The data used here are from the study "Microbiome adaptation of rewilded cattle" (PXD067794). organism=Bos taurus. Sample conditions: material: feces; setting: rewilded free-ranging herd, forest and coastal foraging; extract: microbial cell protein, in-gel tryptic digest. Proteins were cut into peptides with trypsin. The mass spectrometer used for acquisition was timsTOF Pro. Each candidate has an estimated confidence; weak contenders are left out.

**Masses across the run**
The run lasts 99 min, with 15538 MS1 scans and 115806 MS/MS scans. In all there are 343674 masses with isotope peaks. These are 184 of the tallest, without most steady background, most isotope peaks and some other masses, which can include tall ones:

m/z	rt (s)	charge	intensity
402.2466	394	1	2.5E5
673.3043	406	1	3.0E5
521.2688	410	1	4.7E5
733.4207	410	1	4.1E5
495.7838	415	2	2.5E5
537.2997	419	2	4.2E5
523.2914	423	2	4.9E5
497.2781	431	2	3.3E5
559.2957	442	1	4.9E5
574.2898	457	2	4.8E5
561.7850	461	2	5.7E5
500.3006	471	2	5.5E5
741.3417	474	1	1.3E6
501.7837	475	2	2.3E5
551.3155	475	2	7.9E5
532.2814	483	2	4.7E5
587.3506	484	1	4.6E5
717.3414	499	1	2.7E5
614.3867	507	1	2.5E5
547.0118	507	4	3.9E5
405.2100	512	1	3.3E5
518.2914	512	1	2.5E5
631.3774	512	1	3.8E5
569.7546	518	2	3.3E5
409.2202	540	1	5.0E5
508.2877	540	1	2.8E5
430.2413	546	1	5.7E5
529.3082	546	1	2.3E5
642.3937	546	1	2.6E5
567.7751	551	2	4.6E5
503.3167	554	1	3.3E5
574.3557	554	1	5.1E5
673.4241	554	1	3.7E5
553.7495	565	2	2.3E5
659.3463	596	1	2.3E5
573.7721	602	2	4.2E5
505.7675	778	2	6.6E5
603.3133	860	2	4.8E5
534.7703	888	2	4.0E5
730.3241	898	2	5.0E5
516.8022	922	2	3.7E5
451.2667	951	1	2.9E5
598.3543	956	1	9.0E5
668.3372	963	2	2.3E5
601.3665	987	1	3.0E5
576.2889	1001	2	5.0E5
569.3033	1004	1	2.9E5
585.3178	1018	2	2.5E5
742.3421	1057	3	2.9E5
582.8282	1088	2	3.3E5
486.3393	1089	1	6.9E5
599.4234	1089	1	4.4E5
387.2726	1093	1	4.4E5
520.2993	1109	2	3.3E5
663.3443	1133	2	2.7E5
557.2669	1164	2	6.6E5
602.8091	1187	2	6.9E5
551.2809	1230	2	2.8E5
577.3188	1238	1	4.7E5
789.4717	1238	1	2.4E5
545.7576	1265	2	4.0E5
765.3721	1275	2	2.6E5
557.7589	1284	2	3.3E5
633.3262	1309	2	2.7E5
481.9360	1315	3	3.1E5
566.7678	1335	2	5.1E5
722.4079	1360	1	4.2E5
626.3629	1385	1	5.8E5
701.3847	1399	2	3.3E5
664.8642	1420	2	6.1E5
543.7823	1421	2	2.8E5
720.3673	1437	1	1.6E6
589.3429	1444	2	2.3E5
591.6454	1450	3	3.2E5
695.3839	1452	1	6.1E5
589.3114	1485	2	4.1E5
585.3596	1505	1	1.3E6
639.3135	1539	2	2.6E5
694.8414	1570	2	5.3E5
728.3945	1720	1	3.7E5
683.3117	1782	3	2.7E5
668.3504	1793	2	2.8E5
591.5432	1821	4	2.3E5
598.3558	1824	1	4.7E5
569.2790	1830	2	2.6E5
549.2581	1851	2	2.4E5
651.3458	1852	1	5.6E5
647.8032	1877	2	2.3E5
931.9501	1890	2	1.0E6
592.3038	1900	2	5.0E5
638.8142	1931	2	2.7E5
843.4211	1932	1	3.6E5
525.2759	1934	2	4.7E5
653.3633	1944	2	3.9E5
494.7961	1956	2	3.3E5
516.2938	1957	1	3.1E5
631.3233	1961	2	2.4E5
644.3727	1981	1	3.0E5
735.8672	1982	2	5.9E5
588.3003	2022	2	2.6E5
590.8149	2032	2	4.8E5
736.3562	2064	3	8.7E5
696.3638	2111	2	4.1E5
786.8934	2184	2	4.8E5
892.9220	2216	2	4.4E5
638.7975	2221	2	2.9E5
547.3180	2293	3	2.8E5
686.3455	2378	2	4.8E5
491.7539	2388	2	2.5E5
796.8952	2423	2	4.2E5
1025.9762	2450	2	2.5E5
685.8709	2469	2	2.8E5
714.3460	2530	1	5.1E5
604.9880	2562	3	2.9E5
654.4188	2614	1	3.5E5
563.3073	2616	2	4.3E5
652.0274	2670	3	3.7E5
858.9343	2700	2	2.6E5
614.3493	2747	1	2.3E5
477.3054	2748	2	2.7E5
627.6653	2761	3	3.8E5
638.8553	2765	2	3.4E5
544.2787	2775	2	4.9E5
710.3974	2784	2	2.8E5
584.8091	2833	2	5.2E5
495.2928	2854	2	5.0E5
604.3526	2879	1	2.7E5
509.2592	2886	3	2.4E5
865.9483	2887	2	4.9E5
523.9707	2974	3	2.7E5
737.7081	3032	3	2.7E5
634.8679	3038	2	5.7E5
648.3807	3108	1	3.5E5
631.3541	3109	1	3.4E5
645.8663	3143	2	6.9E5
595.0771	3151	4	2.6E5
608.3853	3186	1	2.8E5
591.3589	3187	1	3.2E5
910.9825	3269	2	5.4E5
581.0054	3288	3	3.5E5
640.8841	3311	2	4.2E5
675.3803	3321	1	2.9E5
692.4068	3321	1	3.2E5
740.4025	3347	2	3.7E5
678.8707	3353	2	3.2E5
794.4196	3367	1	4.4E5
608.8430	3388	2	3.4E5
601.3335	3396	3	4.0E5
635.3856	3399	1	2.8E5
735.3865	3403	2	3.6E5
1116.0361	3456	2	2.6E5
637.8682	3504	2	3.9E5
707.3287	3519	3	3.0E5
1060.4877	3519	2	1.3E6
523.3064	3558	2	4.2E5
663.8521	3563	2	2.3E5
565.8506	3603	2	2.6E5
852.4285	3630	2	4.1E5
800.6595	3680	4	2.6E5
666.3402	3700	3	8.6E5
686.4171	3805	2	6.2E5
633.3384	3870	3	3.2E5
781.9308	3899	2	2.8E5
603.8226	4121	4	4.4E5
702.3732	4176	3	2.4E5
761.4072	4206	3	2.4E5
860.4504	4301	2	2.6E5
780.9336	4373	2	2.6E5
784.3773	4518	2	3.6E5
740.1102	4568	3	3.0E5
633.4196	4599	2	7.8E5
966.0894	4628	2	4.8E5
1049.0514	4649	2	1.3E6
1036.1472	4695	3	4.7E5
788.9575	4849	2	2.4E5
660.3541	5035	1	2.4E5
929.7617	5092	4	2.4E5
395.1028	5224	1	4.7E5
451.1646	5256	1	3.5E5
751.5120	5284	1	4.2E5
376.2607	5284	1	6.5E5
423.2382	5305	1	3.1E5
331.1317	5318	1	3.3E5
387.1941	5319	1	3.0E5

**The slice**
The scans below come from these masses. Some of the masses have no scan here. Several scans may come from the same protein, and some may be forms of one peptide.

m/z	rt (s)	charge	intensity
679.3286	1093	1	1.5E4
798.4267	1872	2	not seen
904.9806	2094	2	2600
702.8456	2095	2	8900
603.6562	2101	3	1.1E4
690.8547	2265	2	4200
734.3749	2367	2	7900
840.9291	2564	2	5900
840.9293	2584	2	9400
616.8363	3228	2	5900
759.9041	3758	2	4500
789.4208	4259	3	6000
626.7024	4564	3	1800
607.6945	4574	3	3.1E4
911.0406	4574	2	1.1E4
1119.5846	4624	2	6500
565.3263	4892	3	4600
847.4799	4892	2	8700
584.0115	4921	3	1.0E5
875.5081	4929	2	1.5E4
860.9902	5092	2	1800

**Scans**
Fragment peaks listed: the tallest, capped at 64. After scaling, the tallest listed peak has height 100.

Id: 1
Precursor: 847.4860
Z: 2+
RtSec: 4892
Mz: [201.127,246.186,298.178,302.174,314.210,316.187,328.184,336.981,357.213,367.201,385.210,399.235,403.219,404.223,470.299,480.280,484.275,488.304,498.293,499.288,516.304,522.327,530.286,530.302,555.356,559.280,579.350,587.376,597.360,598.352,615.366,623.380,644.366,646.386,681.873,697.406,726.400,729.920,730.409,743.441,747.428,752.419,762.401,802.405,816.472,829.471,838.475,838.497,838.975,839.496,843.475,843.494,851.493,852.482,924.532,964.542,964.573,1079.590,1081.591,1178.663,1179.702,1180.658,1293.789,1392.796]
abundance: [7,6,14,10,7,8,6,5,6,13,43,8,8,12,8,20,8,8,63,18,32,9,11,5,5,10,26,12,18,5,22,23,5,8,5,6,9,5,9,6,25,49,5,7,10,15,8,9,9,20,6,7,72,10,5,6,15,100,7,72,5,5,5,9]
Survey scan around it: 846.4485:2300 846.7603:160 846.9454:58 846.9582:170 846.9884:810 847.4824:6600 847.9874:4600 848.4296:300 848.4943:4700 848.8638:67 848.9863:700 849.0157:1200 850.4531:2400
Labelled peaks: y2 +VK 246.19 | y4 +YI 522.33 | y5 +T 623.38 | y6 +E 752.42 | y7 +V 851.49 | y8 +L 964.57 | y9 +N(+0.98) 1079.59 | y10 +V 1178.66 | y11^2+ +L 646.39 | y12 +T 1392.80 | y13^2+ +T 747.43 | b2 +TV 201.13 | b3 +T 302.17 | b4 +T 403.22 | b5 +L 516.30 | b6 +V 615.37 | b7 +N(+0.98) 730.41 | b8 +L 843.48 | b4-H2O 385.21 | b5-H2O 498.29 | b6-H2O 597.36 | b9-H2O 924.53 | a6 587.38 | prec-H2O^2+ 838.48 | prec-NH3^2+ 838.98 | internal TTL-H2O 298.18 | internal TLV 314.21 | internal TTL 316.19
ID: TVTTLVN(+0.98)LVETYIVK, firm, 99%
From: BPI fold containing family A, member 2C (BSP30C, Q0PH99)

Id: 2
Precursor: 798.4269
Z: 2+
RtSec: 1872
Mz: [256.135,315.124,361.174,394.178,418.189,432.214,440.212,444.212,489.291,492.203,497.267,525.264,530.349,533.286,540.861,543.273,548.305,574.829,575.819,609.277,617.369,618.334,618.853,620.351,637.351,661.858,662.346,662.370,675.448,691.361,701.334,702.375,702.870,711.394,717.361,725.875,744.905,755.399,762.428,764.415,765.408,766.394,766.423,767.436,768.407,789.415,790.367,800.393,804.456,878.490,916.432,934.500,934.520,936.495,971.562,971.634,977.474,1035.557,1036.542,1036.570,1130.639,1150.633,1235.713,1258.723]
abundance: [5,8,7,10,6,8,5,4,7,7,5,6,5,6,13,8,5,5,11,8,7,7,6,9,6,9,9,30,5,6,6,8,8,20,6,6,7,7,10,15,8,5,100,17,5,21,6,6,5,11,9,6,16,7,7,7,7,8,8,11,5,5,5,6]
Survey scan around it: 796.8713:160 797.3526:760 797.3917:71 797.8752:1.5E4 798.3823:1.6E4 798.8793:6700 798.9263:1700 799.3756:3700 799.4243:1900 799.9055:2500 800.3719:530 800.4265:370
Labelled peaks: y4 530.35 | y5 +S 617.37 | y6 +M(+15.99) 764.42 | y8 +GL 934.52 | y9 +T 1035.56 | y10^2+ +L 574.83 | y11^2+ +S 618.33 | y12^2+ +S 661.86 | y13^2+ +V 711.39 | b4 361.17 | b7 +SLT 662.35 | y9-CH4SO 971.56 | y10-H2O 1130.64 | y12-CH4SO 1258.72 | y13-H2O^2+ 702.38 | y13-NH3^2+ 702.87 | b6-H2O 543.27 | b8-H2O 701.33 | prec-H2O^2+ 789.42
ID: SSVSSLTGLM(+15.99)SNIRK, firm, 99%
From: BPI fold containing family A, member 2C (BSP30C, Q0PH99)

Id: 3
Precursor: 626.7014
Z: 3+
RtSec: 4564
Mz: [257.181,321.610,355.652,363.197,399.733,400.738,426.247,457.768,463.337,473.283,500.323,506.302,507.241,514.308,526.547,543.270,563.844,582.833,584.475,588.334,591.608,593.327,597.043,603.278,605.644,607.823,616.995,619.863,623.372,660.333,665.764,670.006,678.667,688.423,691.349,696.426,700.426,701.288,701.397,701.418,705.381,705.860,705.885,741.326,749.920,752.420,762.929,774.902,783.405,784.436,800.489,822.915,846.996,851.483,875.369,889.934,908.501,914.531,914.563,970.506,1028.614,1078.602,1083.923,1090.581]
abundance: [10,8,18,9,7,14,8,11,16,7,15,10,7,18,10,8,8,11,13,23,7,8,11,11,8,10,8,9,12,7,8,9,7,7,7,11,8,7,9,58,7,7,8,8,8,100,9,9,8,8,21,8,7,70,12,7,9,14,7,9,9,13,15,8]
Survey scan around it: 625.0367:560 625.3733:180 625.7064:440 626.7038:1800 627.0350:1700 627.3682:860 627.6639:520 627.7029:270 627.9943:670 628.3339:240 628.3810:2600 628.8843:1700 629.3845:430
Labelled peaks: y5 623.37 | y6 +E 752.42 | y7 +V 851.48 | y7^2+ 426.25 | y9 +NL 1078.60 | y15^2+ 847.00 | b5 588.33 | b6 +L 701.42 | b7 +V 800.49 | b8 +N 914.53 | b8^2+ 457.77 | b9^2+ +L 514.31 | b10^2+ +V 563.84 | b11-NH3^2+ 619.86 | internal ETYI 507.24
ID: (+57.02)-KTVTTLVNLVETYIVK, speculative, 30% or K(+57.02)TVTTLVNLVETYIVK, speculative, 30%
The doubt is over which residue is modified.
From: BPI fold containing family A, member 2C (BSP30C, Q0PH99), if the peptide is right

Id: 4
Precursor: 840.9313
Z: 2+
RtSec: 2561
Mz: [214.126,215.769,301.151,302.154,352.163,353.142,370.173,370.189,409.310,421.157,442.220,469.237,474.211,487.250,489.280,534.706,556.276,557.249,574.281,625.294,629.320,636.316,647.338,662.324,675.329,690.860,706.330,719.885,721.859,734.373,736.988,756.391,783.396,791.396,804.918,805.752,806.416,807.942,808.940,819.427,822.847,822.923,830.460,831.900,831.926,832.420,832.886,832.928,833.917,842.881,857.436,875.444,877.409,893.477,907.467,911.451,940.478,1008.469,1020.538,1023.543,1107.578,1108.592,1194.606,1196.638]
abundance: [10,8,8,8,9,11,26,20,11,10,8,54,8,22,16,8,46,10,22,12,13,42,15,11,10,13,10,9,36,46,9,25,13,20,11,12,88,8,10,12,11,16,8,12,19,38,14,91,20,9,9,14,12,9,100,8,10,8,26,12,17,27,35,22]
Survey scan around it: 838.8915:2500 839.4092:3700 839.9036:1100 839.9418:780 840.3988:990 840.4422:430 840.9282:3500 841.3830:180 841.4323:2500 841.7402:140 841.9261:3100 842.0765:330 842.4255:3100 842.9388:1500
Labelled peaks: y4 489.28 | y5 +M(+15.99) 636.32 | y7 +GL 806.42 | y8 +T 907.47 | y9 +L 1020.54 | y10 +S 1107.58 | y11 +S 1194.61 | y12^2+ +V 647.34 | y13^2+ +S 690.86 | y14^2+ +S 734.37 | y15^2+ +N 791.40 | b3 +VNS 301.15 | b5 +SV 487.25 | b6 +S 574.28 | b9 +SLT 875.44 | b4-H2O 370.17 | b5-H2O 469.24 | b6-H2O 556.28 | b6-NH3 557.25 | b8-H2O 756.39 | b9-H2O 857.44 | prec-H2O^2+ 831.93 | prec-NH3^2+ 832.42
ID: VNSSVSSLTGLM(+15.99)SNIR, firm, 99%
From: BPI fold containing family A, member 2C (BSP30C, Q0PH99)

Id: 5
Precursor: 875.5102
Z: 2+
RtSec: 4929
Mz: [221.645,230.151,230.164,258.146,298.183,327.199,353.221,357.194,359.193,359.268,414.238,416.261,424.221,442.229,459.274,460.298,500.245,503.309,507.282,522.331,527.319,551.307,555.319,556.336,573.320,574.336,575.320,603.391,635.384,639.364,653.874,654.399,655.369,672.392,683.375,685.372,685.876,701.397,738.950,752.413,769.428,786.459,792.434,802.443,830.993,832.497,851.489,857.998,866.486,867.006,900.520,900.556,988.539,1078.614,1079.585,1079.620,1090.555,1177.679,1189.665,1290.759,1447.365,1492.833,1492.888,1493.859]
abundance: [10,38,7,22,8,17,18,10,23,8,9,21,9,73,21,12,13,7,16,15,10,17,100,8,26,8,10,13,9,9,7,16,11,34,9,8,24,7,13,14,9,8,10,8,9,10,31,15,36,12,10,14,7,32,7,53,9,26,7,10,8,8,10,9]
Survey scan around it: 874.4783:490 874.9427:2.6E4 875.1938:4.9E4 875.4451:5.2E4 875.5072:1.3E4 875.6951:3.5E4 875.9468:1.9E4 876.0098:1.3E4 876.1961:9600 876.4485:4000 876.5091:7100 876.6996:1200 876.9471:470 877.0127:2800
Labelled peaks: y3 +IVK 359.27 | y4 +Y 522.33 | y6 +ET 752.41 | y7 +V 851.49 | y9 +NL 1078.61 | y10 +V 1177.68 | y11 +L 1290.76 | y13 +TT 1492.89 | b2 +(+57.02)-TV 258.15 | b3 +T 359.19 | b5 +TL 573.32 | b6 +V 672.39 | b4-H2O 442.23 | b5-H2O 555.32 | a2 230.15 | prec-H2O^2+ 866.49 | prec-NH3^2+ 867.01
ID: (+57.02)-TVTTLVNLVETYIVK, tentative, 40%
From: BPI fold containing family A, member 2C (BSP30C, Q0PH99), if the peptide is right

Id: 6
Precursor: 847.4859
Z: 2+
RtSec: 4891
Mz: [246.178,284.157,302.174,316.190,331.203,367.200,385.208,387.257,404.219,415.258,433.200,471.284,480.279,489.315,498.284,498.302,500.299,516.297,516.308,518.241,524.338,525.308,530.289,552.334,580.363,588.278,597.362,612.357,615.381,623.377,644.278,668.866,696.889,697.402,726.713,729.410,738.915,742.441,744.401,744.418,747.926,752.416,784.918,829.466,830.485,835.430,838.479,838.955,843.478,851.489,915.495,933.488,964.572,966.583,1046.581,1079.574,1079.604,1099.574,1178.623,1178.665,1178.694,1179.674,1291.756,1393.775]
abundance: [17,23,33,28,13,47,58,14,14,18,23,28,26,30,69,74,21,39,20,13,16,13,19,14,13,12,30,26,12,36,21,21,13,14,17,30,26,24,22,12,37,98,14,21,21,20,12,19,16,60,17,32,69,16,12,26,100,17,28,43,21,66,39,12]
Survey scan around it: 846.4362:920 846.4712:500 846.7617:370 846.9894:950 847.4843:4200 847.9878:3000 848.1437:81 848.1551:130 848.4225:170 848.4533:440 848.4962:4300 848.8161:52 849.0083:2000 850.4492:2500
Same precursor as scan 1 and at about the same time. Shared peaks include that scan's b8, y2, y5, y6, y7, y8, y9 and y10.
Labelled peaks: y2 +VK 246.18 | y5 +TYI 623.38 | y6 +E 752.42 | y7 +V 851.49 | y8 +L 964.57 | y9 +N(+0.98) 1079.60 | y10 +V 1178.67 | y11 +L 1291.76 | y12^2+ +T 696.89 | b3 +TVT 302.17 | b5 +TL 516.31 | b6 +V 615.38 | b8 +N(+0.98)L 843.48 | y13-NH3^2+ 738.92 | b3-H2O 284.16 | b4-H2O 385.21 | b5-H2O 498.28 | b6-H2O 597.36 | prec-H2O^2+ 838.48 | prec-NH3^2+ 838.96 | internal VTTL 415.26
ID: TVTTLVN(+0.98)LVETYIVK, firm, 99%
From: BPI fold containing family A, member 2C (BSP30C, Q0PH99)

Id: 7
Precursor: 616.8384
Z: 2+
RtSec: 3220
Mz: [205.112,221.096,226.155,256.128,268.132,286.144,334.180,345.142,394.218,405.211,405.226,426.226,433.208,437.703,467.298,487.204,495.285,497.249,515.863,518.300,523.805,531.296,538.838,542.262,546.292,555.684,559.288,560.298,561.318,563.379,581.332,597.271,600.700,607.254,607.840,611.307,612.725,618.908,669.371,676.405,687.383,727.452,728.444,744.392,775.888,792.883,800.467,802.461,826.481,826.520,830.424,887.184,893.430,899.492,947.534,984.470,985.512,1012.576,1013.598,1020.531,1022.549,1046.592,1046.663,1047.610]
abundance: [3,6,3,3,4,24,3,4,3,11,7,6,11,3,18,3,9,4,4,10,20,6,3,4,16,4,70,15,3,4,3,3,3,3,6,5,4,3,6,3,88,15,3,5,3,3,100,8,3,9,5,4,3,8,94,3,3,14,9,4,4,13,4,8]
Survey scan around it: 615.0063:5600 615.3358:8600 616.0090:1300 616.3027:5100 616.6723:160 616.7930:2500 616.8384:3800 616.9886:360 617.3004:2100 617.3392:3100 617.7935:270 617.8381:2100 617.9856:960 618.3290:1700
Labelled peaks: y2 +LW(+15.99) 334.18 | y4 +PQ 559.29 | y5 +K 687.38 | y6 +I 800.47 | y7 +F 947.53 | y8^2+ +V 523.81 | b4 433.21 | b5 +I 546.29 | b8 +KPQ 899.49 | b9 +L 1012.58 | y4-NH3 542.26 | b3-H2O 268.13 | a4 405.21 | a5 518.30 | internal KP 226.16 | internal IKPQ 467.30
ID: GEVFIKPQLW(+15.99), good, 90%
From: Pentraxin family member (CRP, C4T8B4)

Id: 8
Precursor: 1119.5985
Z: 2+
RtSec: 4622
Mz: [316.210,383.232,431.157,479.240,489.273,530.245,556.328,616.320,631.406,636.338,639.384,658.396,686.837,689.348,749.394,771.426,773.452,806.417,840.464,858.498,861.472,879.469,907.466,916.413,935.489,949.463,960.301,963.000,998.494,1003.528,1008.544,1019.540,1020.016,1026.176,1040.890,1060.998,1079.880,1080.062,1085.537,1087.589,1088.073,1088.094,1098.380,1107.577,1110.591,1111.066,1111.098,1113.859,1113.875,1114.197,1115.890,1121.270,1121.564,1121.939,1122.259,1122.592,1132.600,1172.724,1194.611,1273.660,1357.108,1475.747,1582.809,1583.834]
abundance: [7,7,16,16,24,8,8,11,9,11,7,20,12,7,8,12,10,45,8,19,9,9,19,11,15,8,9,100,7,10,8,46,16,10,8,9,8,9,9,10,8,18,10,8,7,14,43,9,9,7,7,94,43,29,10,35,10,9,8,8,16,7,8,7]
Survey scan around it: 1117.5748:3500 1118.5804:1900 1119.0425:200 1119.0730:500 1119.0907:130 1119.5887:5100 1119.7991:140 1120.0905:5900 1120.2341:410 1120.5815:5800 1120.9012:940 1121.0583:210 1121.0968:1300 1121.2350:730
Relative to scan 4, the neutral mass is about 557.33 Da heavier. The peaks in common include that scan's y4, y7, y8, y10 and y11.
Labelled peaks: y4 489.27 | y6 +LM(+15.99) 749.39 | y7 +G 806.42 | y8 +T 907.47 | y10 +SL 1107.58 | y11 +S 1194.61 | y18^2+ 963.00 | y19^2+ +L 1019.54 | b7 771.43 | y9-NH3 1003.53 | b6-H2O 639.38 | b8-H2O 840.46 | prec-CH4SO^2+ 1087.59 | prec-H2O^2+ 1110.59 | prec-NH3^2+ 1111.07 | prec-CH4SO^2+ M+1 1088.09
ID: ISLPFVNSSVSSLTGLM(+15.99)SNIR, good, 90%
From: BPI fold containing family A, member 2C (BSP30C, Q0PH99)

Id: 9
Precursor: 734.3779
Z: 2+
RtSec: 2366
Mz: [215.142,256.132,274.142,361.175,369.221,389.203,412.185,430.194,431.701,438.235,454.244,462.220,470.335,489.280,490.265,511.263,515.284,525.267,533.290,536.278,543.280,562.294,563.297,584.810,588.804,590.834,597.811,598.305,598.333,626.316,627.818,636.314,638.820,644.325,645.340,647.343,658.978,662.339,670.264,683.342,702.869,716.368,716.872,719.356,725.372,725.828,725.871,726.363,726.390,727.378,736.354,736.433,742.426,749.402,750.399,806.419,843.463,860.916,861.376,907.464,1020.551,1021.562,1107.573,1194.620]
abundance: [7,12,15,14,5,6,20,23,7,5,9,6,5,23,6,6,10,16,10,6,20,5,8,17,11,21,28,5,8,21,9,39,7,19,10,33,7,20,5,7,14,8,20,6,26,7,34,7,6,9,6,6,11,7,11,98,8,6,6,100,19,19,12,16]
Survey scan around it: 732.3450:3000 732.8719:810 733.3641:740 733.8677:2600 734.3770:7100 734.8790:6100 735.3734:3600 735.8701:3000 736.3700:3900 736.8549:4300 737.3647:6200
Relative to scan 2, this peptide measures about 128.10 Da lighter. The peaks in common include that scan's b4 and b7. Shifted by that mass, divided by the ion's charge: scan 2's y5 to 489.28 (y4 here), y6 to 636.31 (y5 here), y8 to 806.42 (y7 here), y9 to 907.46 (y8 here), y12^2+ to 597.81 (y11^2+ here).
Labelled peaks: y4 489.28 | y5 +M(+15.99) 636.31 | y6 +L 749.40 | y7 +G 806.42 | y8 +T 907.46 | y8^2+ 454.24 | y9 +L 1020.55 | y10 +S 1107.57 | y11 +S 1194.62 | y11^2+ 597.81 | y12^2+ +V 647.34 | b3 +SSV 274.14 | b4 +S 361.18 | b7 +SLT 662.34 | b8 +G 719.36 | y7-CH4SO 742.43 | y11-H2O^2+ 588.80 | y12-NH3^2+ 638.82 | b3-H2O 256.13 | b5-H2O 430.19 | b6-H2O 543.28 | b7-H2O 644.33 | prec-H2O^2+ 725.37 | prec-NH3^2+ 725.87 | internal SSLT 389.20 | y9 M+1 1021.56
ID: SSVSSLTGLM(+15.99)SNIR, firm, 99%
From: BPI fold containing family A, member 2C (BSP30C, Q0PH99)

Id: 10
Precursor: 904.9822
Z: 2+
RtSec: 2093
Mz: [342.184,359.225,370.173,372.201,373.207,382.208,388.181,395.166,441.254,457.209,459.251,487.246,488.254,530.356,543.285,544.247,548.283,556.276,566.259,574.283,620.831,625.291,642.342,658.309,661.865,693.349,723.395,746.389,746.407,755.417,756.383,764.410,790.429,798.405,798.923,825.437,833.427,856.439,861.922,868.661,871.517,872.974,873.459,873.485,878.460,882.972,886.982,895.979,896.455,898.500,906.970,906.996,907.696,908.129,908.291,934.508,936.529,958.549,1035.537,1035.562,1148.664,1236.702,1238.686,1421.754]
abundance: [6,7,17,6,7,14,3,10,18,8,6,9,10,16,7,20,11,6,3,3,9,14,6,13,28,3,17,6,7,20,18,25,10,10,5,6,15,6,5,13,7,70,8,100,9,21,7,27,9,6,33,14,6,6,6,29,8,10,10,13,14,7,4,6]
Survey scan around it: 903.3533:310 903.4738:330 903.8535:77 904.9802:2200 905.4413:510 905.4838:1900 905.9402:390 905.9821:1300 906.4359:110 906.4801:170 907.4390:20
Compared with scan 4, the neutral mass is about 128.10 Da heavier. Shared peaks include scan 4's b5 and b6. Shifted by that mass: scan 4's y5 to 764.41 (y6 here), y7 to 934.51 (y8 here), y8 to 1035.56 (y9 here), y9 to 1148.66 (y10 here).
Labelled peaks: y6 764.41 | y8 +GL 934.51 | y9 +T 1035.56 | y10 +L 1148.66 | y12^2+ +SS 661.87 | y13 +V 1421.75 | b4 388.18 | b5 +V 487.25 | b6 +S 574.28 | y6-H2O 746.39 | y8-NH3^2+ 459.25 | b4-H2O 370.17 | b6-H2O 556.28 | b8-H2O 756.38 | prec-H2O^2+ 895.98 | prec-NH3^2+ 896.46
ID: VNSSVSSLTGLM(+15.99)SNIRK, good, 85%
From: BPI fold containing family A, member 2C (BSP30C, Q0PH99)

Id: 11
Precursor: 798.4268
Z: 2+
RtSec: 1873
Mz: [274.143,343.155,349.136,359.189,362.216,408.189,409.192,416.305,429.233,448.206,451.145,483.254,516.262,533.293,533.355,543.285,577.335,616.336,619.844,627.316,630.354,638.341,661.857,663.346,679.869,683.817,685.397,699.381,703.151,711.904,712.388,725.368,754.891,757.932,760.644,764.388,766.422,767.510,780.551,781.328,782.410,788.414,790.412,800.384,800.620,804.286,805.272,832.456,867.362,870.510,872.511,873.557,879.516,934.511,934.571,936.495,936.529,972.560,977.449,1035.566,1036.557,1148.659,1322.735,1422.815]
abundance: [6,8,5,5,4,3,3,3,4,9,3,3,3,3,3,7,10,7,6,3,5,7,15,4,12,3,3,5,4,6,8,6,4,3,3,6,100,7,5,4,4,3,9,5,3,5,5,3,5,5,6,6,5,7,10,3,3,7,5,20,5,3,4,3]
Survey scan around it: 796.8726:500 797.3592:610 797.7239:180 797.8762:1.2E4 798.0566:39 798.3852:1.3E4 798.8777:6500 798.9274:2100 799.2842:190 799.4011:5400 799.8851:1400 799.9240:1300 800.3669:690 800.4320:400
Same precursor as scan 2 and at about the same time. The peaks in common include that scan's y8, y9 and y12^2+.
Labelled peaks: y3 +IRK 416.31 | y8 934.51 | y9 +T 1035.57 | y10 +L 1148.66 | y12 +SS 1322.74 | y12^2+ 661.86 | b3 +SSV 274.14 | b5 +SS 448.21 | b9 832.46 | b14^2+ 725.37 | b4-H2O 343.16 | b6-H2O 543.29
ID: SSVSSLTGLM(+15.99)SNIRK, firm, 99%
From: BPI fold containing family A, member 2C (BSP30C, Q0PH99)

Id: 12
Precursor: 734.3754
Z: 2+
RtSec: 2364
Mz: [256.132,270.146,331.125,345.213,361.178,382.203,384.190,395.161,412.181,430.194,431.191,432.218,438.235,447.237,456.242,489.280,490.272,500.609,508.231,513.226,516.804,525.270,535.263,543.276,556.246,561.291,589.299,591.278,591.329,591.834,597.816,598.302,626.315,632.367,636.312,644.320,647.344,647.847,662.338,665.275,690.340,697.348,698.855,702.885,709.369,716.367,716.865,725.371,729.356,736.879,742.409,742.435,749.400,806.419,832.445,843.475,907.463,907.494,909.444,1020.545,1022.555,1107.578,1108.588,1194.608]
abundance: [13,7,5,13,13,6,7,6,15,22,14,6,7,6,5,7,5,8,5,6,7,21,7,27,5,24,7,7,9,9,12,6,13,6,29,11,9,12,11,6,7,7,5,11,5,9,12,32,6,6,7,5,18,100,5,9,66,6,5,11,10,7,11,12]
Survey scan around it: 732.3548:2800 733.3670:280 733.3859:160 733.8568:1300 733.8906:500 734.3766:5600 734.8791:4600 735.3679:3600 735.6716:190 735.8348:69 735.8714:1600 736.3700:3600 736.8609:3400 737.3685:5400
Same precursor as scan 9 and at about the same time. The peaks in common include scan 9's y6, y7, y8, y9, y10, y11, y11^2+ and y12^2+.
Labelled peaks: y4 489.28 | y5 +M(+15.99) 636.31 | y6 +L 749.40 | y7 +G 806.42 | y8 +T 907.46 | y9 +L 1020.55 | y10 +S 1107.58 | y11 +S 1194.61 | y11^2+ 597.82 | y12^2+ +V 647.34 | b4 361.18 | b6 +SL 561.29 | b7 +T 662.34 | b9 +GL 832.45 | y8-CH4SO 843.48 | y11-NH3^2+ 589.30 | b3-H2O 256.13 | b5-H2O 430.19 | b6-H2O 543.28 | b7-H2O 644.32 | prec-H2O^2+ 725.37 | y12^2+ M+1 647.85
ID: SSVSSLTGLM(+15.99)SNIR, firm, 99%
From: BPI fold containing family A, member 2C (BSP30C, Q0PH99)

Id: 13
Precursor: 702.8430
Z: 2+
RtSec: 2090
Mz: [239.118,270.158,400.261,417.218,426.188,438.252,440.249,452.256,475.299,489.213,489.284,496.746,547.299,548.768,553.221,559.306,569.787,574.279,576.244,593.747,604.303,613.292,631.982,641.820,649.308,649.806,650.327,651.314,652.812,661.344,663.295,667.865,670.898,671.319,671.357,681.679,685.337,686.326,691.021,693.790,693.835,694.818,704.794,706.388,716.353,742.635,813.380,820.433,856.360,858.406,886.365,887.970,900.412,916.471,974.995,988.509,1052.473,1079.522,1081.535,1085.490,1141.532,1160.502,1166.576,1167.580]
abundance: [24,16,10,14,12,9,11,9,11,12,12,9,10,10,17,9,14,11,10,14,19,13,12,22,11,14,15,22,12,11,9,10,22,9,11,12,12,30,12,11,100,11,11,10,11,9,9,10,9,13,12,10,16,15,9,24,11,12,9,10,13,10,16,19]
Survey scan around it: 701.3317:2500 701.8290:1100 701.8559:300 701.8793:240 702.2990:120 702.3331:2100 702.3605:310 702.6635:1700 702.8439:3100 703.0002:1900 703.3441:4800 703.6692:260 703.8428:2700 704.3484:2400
Labelled peaks: y6 716.35 | y8 +SI 916.47 | y9 +Y 1079.52 | y10 +S 1166.58 | b2 +TH 239.12 | b4 +SY 489.21 | b5 +S 576.24 | b6-H2O 671.32 | prec-H2O^2+ 693.84 | y10 M+1 1167.58
ID: THSYSIFSYATK, good, 90%
From: Pentraxin family member (CRP, C4T8B4)

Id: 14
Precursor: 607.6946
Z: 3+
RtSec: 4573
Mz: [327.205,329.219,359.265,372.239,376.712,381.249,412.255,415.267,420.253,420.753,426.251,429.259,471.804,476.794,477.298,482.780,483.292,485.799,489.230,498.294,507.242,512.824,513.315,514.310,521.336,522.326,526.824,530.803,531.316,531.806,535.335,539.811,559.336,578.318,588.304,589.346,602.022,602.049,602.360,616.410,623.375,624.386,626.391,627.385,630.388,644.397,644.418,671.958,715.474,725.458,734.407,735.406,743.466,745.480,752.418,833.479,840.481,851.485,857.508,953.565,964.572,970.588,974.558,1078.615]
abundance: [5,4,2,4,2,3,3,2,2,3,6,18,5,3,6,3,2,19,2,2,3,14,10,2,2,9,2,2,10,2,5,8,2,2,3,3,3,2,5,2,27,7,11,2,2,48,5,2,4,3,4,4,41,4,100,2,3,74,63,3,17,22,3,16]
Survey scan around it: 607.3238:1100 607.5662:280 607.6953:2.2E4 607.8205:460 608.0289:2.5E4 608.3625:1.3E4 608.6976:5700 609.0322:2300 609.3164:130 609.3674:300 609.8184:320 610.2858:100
Relative to scan 1, the neutral mass is about 127.10 Da heavier. The peaks in common include that scan's y4, y5, y6, y7 and y8. Shifted by that mass: that scan's b7 to 857.51 (b8 here), b8 to 970.59 (b9 here).
Labelled peaks: y3 +IVK 359.27 | y4 +Y 522.33 | y5 +T 623.38 | y6 +E 752.42 | y6^2+ 376.71 | y7 +V 851.49 | y7^2+ 426.25 | y8 +L 964.57 | y9 +N 1078.62 | y9^2+ 539.81 | y10^2+ +V 589.35 | y13^3+ +TTL 498.29 | b3 +KTV 329.22 | b5 +TT 531.32 | b6 +L 644.40 | b7 +V 743.47 | b7^2+ 372.24 | b8 +N 857.51 | b8^2+ 429.26 | b9 +L 970.59 | b9^2+ 485.80 | b10^2+ +V 535.34 | y6-H2O 734.41 | y7-H2O 833.48 | y9-H2O^2+ 530.80 | b4-H2O 412.26 | b6-H2O 626.39 | b7-H2O 725.46 | b8-NH3 840.48 | b8-H2O^2+ 420.25 | b9-NH3 953.57 | b9-H2O^2+ 476.79 | b10-NH3^2+ 526.82 | a7 715.47 | prec-NH3^3+ 602.02 | internal LVN 327.21 | internal ETYI 507.24 | prec-NH3^3+ M+1 602.36
ID: KTVTTLVNLVETYIVK, firm, 99%
From: BPI fold containing family A, member 2C (BSP30C, Q0PH99)

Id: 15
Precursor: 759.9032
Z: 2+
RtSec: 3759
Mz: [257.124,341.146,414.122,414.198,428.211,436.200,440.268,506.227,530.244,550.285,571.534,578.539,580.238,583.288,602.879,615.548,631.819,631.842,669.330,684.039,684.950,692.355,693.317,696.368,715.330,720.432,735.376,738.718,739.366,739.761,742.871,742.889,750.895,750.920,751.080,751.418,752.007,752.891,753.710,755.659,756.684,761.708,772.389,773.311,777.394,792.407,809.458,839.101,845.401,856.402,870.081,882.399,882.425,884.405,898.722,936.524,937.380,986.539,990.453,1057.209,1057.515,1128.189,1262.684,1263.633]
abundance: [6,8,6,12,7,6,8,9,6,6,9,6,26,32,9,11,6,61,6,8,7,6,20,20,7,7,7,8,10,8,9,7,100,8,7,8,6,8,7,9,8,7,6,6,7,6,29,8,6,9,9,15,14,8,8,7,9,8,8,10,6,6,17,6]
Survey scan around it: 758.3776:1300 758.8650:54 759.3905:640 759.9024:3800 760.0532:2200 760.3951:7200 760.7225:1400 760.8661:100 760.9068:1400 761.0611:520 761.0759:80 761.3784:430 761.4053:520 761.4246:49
Labelled peaks: y4 583.29 | y5 +I 696.37 | y6 +L 809.46 | y10 1262.68 | y10^2+ 631.84 | b2 +QQ 257.12 | b8 936.52 | b5-NH3 580.24 | b6-NH3 693.32 | prec-H2O^2+ 750.90 | internal PNE 341.15
ID: QQPNEILIFW(+15.99)SK, speculative, 35%
From: Pentraxin family member (CRP, C4T8B4), if the peptide is right

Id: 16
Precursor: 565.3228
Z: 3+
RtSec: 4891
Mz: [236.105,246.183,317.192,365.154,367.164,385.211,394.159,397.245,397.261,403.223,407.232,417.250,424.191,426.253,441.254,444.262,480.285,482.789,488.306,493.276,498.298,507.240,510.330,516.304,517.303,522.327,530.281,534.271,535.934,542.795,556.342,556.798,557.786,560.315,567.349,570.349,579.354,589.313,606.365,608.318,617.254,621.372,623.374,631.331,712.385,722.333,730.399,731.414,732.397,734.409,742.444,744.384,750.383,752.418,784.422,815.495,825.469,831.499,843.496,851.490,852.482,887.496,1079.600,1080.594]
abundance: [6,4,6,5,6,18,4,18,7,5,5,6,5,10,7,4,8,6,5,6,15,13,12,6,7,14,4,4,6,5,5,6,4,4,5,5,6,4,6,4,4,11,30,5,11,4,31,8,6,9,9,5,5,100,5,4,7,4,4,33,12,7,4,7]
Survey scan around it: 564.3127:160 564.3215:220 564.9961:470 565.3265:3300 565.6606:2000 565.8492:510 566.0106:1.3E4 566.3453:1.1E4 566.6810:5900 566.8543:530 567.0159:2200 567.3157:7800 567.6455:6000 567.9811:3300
The same neutral mass as scan 6, in a different charge state and at about the same time. Recurring here: that scan's b5, b8, y2, y5, y6, y7 and y9.
Labelled peaks: y2 +VK 246.18 | y4 +YI 522.33 | y5 +T 623.37 | y6 +E 752.42 | y7 +V 851.49 | y7^2+ 426.25 | y8^2+ +L 482.79 | y9 +N(+0.98) 1079.60 | b4 403.22 | b5 +L 516.30 | b7 +VN(+0.98) 730.40 | b8 +L 843.50 | y6-H2O 734.41 | y7-H2O^2+ 417.25 | b4-H2O 385.21 | b5-H2O 498.30 | b7-H2O 712.39 | b8-H2O 825.47 | a5 488.31 | internal ETY 394.16
ID: TVTTLVN(+0.98)LVETYIVK, firm, 99%
From: BPI fold containing family A, member 2C (BSP30C, Q0PH99)

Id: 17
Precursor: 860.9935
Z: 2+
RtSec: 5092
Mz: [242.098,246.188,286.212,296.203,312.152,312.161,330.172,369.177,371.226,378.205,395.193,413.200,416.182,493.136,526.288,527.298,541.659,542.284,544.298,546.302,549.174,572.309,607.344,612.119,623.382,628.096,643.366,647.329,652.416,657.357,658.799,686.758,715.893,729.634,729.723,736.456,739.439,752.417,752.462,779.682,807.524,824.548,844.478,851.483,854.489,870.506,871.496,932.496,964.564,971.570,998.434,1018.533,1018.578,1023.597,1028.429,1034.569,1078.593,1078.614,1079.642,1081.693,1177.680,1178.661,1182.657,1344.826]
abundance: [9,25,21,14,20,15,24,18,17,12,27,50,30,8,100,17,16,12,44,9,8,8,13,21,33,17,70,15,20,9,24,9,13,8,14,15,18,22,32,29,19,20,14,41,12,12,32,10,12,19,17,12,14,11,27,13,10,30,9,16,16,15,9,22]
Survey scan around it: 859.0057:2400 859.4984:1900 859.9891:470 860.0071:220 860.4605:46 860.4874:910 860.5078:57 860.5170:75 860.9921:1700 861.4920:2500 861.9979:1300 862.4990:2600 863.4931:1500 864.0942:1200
Compared with scan 1, this peptide measures about 27.02 Da heavier. Shared peaks include scan 1's y5, y6, y7 and y8. Moved by the same mass: that scan's b8 to 870.51.
Labelled peaks: y5 623.38 | y6 +E 752.42 | y7 +V 851.48 | y8 +L 964.56 | y9 +N 1078.61 | y10 +V 1177.68 | b3 +(+27.99)-TVT 330.17 | b5 +TL 544.30 | b6 +V 643.37 | b8 +NL 870.51 | b3-H2O 312.15 | b4-H2O 413.20 | b5-H2O 526.29 | internal TYI 378.21
ID: (+27.99)-TVTTLVNLVETYIVK, fair, 80%
From: BPI fold containing family A, member 2C (BSP30C, Q0PH99), if the peptide is right

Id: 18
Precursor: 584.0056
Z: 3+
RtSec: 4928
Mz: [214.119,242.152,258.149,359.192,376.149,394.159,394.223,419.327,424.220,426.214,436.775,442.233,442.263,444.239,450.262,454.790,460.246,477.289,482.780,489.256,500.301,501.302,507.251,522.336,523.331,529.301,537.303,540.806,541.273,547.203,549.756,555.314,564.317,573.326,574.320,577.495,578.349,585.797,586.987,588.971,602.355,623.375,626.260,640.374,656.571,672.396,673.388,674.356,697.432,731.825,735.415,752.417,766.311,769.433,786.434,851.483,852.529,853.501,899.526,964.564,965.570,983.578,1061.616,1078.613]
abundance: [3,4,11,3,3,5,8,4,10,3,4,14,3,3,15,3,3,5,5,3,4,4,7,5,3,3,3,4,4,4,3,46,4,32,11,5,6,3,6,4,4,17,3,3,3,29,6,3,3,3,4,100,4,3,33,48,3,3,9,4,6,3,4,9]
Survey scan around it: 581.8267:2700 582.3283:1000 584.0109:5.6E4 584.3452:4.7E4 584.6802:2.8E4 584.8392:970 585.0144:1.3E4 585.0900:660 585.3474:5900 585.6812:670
Compared with scan 1, the neutral mass is about 56.04 Da heavier. Recurring here: that scan's y4, y5, y6, y7 and y8. Moved by the same mass: scan 1's b7 to 786.43, b8 to 899.53.
Labelled peaks: y4 522.34 | y5 +T 623.38 | y6 +E 752.42 | y7 +V 851.48 | y8 +L 964.56 | y8^2+ 482.78 | y9 +N 1078.61 | b2 +(+57.02)-TV 258.15 | b3 +T 359.19 | b4 +T 460.25 | b5 +L 573.33 | b6 +V 672.40 | b7 +N 786.43 | b8 +L 899.53 | b4-H2O 442.23 | b5-H2O 555.31 | internal VN 214.12 | internal ETY-H2O 376.15 | internal ETY 394.16
ID: (+57.02)-TVTTLVNLVETYIVK, fair, 70%
From: BPI fold containing family A, member 2C (BSP30C, Q0PH99), if the peptide is right

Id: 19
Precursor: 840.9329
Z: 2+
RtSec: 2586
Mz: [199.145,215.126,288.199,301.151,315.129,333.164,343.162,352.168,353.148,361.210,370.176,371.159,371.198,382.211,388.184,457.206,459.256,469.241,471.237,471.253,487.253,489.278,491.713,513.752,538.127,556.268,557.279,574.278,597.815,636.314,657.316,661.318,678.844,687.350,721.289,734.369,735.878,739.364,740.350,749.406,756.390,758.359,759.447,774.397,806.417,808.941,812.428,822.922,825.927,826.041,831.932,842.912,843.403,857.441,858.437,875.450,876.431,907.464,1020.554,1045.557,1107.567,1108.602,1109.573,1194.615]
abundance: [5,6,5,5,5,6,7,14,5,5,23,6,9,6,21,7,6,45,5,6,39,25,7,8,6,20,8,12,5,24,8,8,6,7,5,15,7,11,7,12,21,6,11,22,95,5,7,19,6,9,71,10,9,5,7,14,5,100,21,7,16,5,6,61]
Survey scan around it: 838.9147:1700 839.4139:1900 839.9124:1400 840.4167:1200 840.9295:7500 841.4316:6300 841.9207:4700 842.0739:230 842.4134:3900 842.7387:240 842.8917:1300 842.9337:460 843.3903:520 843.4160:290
Same precursor as scan 4 and at about the same time. Recurring here: scan 4's y4, y5, y7, y8, y9, y10, y11 and y14^2+.
Labelled peaks: y2 +IR 288.20 | y4 +SN 489.28 | y5 +M(+15.99) 636.31 | y6 +L 749.41 | y7 +G 806.42 | y8 +T 907.46 | y9 +L 1020.55 | y10 +S 1107.57 | y11 +S 1194.62 | y11^2+ 597.82 | y14^2+ +SSV 734.37 | b3 +VNS 301.15 | b4 +S 388.18 | b5 +V 487.25 | b6 +S 574.28 | b7 +S 661.32 | b8 +L 774.40 | b9 +T 875.45 | b11 +GL 1045.56 | b4-H2O 370.18 | b4-NH3 371.16 | b5-H2O 469.24 | b6-H2O 556.27 | b8-H2O 756.39 | b9-H2O 857.44 | b9-NH3 858.44 | a5 459.26 | prec-H2O^2+ 831.93
ID: VNSSVSSLTGLM(+15.99)SNIR, firm, 99%
From: BPI fold containing family A, member 2C (BSP30C, Q0PH99)

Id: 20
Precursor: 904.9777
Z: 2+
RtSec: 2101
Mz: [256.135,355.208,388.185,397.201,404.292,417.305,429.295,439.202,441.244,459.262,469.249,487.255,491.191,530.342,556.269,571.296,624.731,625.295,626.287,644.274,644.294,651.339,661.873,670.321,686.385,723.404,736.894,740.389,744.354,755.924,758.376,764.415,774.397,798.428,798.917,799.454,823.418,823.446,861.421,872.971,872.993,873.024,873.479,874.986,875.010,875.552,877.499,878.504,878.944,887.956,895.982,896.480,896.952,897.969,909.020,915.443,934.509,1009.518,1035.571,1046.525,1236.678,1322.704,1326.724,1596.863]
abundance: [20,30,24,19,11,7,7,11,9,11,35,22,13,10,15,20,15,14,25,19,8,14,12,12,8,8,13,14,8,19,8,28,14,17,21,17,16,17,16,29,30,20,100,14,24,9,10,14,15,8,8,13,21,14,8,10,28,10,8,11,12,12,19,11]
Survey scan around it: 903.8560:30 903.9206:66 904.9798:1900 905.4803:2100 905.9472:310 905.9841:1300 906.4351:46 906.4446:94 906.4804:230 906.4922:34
The same precursor as scan 10 and at about the same time. Shared peaks include that scan's b4, b5, y6, y8, y9 and y12^2+.
Labelled peaks: y4 530.34 | y6 +M(+15.99)S 764.42 | y7 +L 877.50 | y8 +G 934.51 | y9 +T 1035.57 | y12 +SSL 1322.70 | y12^2+ 661.87 | y15^2+ +SSV 798.43 | b4 388.19 | b5 +V 487.26 | b8 +SSL 774.40 | b5-H2O 469.25 | b6-H2O 556.27 | b7-NH3 644.29 | b10-NH3 915.44 | b16-NH3^2+ 823.42 | a5 459.26 | prec-H2O^2+ 895.98 | prec-NH3^2+ 896.48
ID: VNSSVSSLTGLM(+15.99)SNIRK, firm, 99%
From: BPI fold containing family A, member 2C (BSP30C, Q0PH99)

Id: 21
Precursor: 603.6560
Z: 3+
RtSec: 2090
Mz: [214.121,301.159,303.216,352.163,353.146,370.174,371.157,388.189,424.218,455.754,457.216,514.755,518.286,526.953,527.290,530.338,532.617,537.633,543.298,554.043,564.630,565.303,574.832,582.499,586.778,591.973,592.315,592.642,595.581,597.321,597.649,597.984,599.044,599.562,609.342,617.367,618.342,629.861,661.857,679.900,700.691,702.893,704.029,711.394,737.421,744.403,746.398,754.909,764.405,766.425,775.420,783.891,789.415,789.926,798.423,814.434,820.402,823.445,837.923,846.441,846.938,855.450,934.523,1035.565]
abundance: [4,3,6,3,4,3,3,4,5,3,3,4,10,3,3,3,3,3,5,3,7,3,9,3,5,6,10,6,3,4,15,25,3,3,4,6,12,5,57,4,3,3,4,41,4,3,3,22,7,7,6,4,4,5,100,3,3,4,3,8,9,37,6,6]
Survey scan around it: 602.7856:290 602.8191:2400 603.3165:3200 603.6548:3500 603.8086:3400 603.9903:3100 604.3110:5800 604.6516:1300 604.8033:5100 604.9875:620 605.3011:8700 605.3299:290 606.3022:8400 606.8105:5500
Same neutral mass as scan 10, at another charge and at about the same time. The peaks in common include that scan's b4, y6, y8, y9 and y12^2+.
Labelled peaks: y2 +RK 303.22 | y4 +NI 530.34 | y5 +S 617.37 | y6 +M(+15.99) 764.41 | y8 +GL 934.52 | y9 +T 1035.57 | y9^2+ 518.29 | y10^2+ +L 574.83 | y11^2+ +S 618.34 | y12^2+ +S 661.86 | y13^2+ +V 711.39 | y14^2+ +S 754.91 | y15^2+ +S 798.42 | y15^3+ 532.62 | y16^2+ +N 855.45 | b2 +VN 214.12 | b4 +SS 388.19 | y6-H2O 746.40 | y11-H2O^2+ 609.34 | y12-CH4SO^2+ 629.86 | y13-NH3^2+ 702.89 | y15-CH4SO^2+ 766.43 | y15-H2O^2+ 789.42 | y15-NH3^2+ 789.93 | y16-CH4SO^2+ 823.45 | y16-H2O^2+ 846.44 | y16-NH3^2+ 846.94 | b4-H2O 370.17 | b4-NH3 371.16 | prec-H2O^3+ 597.65 | prec-NH3^3+ 597.98
ID: VNSSVSSLTGLM(+15.99)SNIRK, firm, 99%
From: BPI fold containing family A, member 2C (BSP30C, Q0PH99)

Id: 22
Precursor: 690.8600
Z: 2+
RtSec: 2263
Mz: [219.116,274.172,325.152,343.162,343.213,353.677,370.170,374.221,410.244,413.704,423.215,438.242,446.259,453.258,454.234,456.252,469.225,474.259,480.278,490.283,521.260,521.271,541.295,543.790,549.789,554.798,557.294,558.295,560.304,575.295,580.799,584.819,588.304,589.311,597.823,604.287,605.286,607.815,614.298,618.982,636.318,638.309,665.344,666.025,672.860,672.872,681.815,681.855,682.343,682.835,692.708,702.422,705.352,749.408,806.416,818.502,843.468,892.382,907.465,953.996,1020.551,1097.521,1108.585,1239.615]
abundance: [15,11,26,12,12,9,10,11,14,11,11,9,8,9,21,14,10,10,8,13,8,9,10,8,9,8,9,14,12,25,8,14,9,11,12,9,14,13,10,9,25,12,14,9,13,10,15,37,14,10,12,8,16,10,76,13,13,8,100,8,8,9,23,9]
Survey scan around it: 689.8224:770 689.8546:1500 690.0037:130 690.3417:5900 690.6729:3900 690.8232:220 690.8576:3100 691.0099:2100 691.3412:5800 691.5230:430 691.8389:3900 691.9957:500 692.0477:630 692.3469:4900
Relative to scan 12, the neutral mass is about 87.03 Da lighter. Recurring here: scan 12's y5, y6, y7, y8, y9 and y11^2+. Moved by the same mass: that scan's b6 to 474.26 (b5 here), b7 to 575.30 (b6 here).
Labelled peaks: y5 636.32 | y6 +L 749.41 | y7 +G 806.42 | y8 +T 907.47 | y8^2+ 454.23 | y9 +L 1020.55 | y11^2+ +SS 597.82 | b5 474.26 | b6 +T 575.30 | y8-CH4SO 843.47 | b4-H2O 343.16 | b5-H2O 456.25 | b6-H2O 557.29 | a5 446.26 | prec-H2O^2+ 681.86 | prec-NH3^2+ 682.34
ID: SVSSLTGLM(+15.99)SNIR, firm, 99%
From: BPI fold containing family A, member 2C (BSP30C, Q0PH99)

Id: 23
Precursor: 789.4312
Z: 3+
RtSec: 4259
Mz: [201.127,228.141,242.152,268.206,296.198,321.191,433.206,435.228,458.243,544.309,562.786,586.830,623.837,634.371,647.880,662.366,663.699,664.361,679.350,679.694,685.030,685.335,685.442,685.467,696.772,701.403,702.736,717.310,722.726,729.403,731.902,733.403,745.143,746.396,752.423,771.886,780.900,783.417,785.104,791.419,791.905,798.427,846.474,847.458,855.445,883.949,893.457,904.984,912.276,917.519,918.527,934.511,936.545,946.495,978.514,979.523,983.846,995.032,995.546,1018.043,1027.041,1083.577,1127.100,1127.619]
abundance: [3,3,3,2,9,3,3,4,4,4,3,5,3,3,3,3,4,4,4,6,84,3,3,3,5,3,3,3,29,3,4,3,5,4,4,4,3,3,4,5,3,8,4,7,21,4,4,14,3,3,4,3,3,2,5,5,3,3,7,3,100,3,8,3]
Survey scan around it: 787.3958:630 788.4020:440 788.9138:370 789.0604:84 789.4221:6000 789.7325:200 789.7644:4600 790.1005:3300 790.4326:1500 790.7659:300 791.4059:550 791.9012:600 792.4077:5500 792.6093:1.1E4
Against scan 8, the neutral mass is about 128.09 Da heavier. Shifted by that mass, divided by the ion's charge: that scan's y7 to 934.51 (y8 here), y18^2+ to 1027.04 (y19^2+ here), y19^2+ to 1083.58 (y20^2+ here).
Labelled peaks: y8 934.51 | y15^2+ 798.43 | y16^2+ +N 855.45 | y17^2+ +V 904.98 | y18^2+ +F 978.51 | y19^2+ +P 1027.04 | y19^3+ 685.03 | y20^2+ +L 1083.58 | y20^3+ 722.73 | y21^2+ +S 1127.10 | b2 +IS 201.13 | y6-H2O 746.40 | y19-H2O^2+ 1018.04 | b3-H2O 296.20 | prec-H2O^3+ 783.42 | internal PFVN 458.24
ID: ISLPFVNSSVSSLTGLM(+15.99)SNIRK, good, 90%
From: BPI fold containing family A, member 2C (BSP30C, Q0PH99)

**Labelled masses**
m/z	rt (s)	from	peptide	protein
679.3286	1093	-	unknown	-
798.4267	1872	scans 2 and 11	SSVSSLTGLM(+15.99)SNIRK	BSP30C
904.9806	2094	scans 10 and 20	VNSSVSSLTGLM(+15.99)SNIRK	BSP30C
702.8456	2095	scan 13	THSYSIFSYATK	CRP
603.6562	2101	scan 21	VNSSVSSLTGLM(+15.99)SNIRK	BSP30C
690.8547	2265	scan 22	SVSSLTGLM(+15.99)SNIR	BSP30C
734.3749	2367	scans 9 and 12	SSVSSLTGLM(+15.99)SNIR	BSP30C
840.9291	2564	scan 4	VNSSVSSLTGLM(+15.99)SNIR	BSP30C
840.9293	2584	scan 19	VNSSVSSLTGLM(+15.99)SNIR	BSP30C
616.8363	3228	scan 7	GEVFIKPQLW(+15.99)	CRP
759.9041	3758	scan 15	QQPNEILIFW(+15.99)SK (only a guess)	CRP, if the peptide is right
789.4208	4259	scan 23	ISLPFVNSSVSSLTGLM(+15.99)SNIRK	BSP30C
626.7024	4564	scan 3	(+57.02)-KTVTTLVNLVETYIVK (only a guess)	BSP30C, if the peptide is right
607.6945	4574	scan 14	KTVTTLVNLVETYIVK	BSP30C
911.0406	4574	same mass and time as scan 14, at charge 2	KTVTTLVNLVETYIVK	BSP30C
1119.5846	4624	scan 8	ISLPFVNSSVSSLTGLM(+15.99)SNIR	BSP30C
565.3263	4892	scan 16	TVTTLVN(+0.98)LVETYIVK	BSP30C
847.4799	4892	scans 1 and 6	TVTTLVN(+0.98)LVETYIVK	BSP30C
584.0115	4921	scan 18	(+57.02)-TVTTLVNLVETYIVK (uncertain)	BSP30C, if the peptide is right
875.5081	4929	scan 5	(+57.02)-TVTTLVNLVETYIVK (only a guess)	BSP30C, if the peptide is right
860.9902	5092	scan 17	(+27.99)-TVTTLVNLVETYIVK (uncertain)	BSP30C, if the peptide is right

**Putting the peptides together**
- Scans 1, 2, 4, 6, 8, 9, 10, 11, 12, 14, 16, 19, 20, 21, 22 and 23: 9 peptides of BPI fold containing family A, member 2C (BSP30C, Q0PH99). These scans cover residues 180-216 of its 251 residues. Scans 3, 5, 17 and 18 may belong here too.
- Scans 7 and 13: 2 peptides of Pentraxin family member (CRP, C4T8B4). These scans cover residues 65-76 and 215-224 of its 224 residues. Scan 15 may belong here too.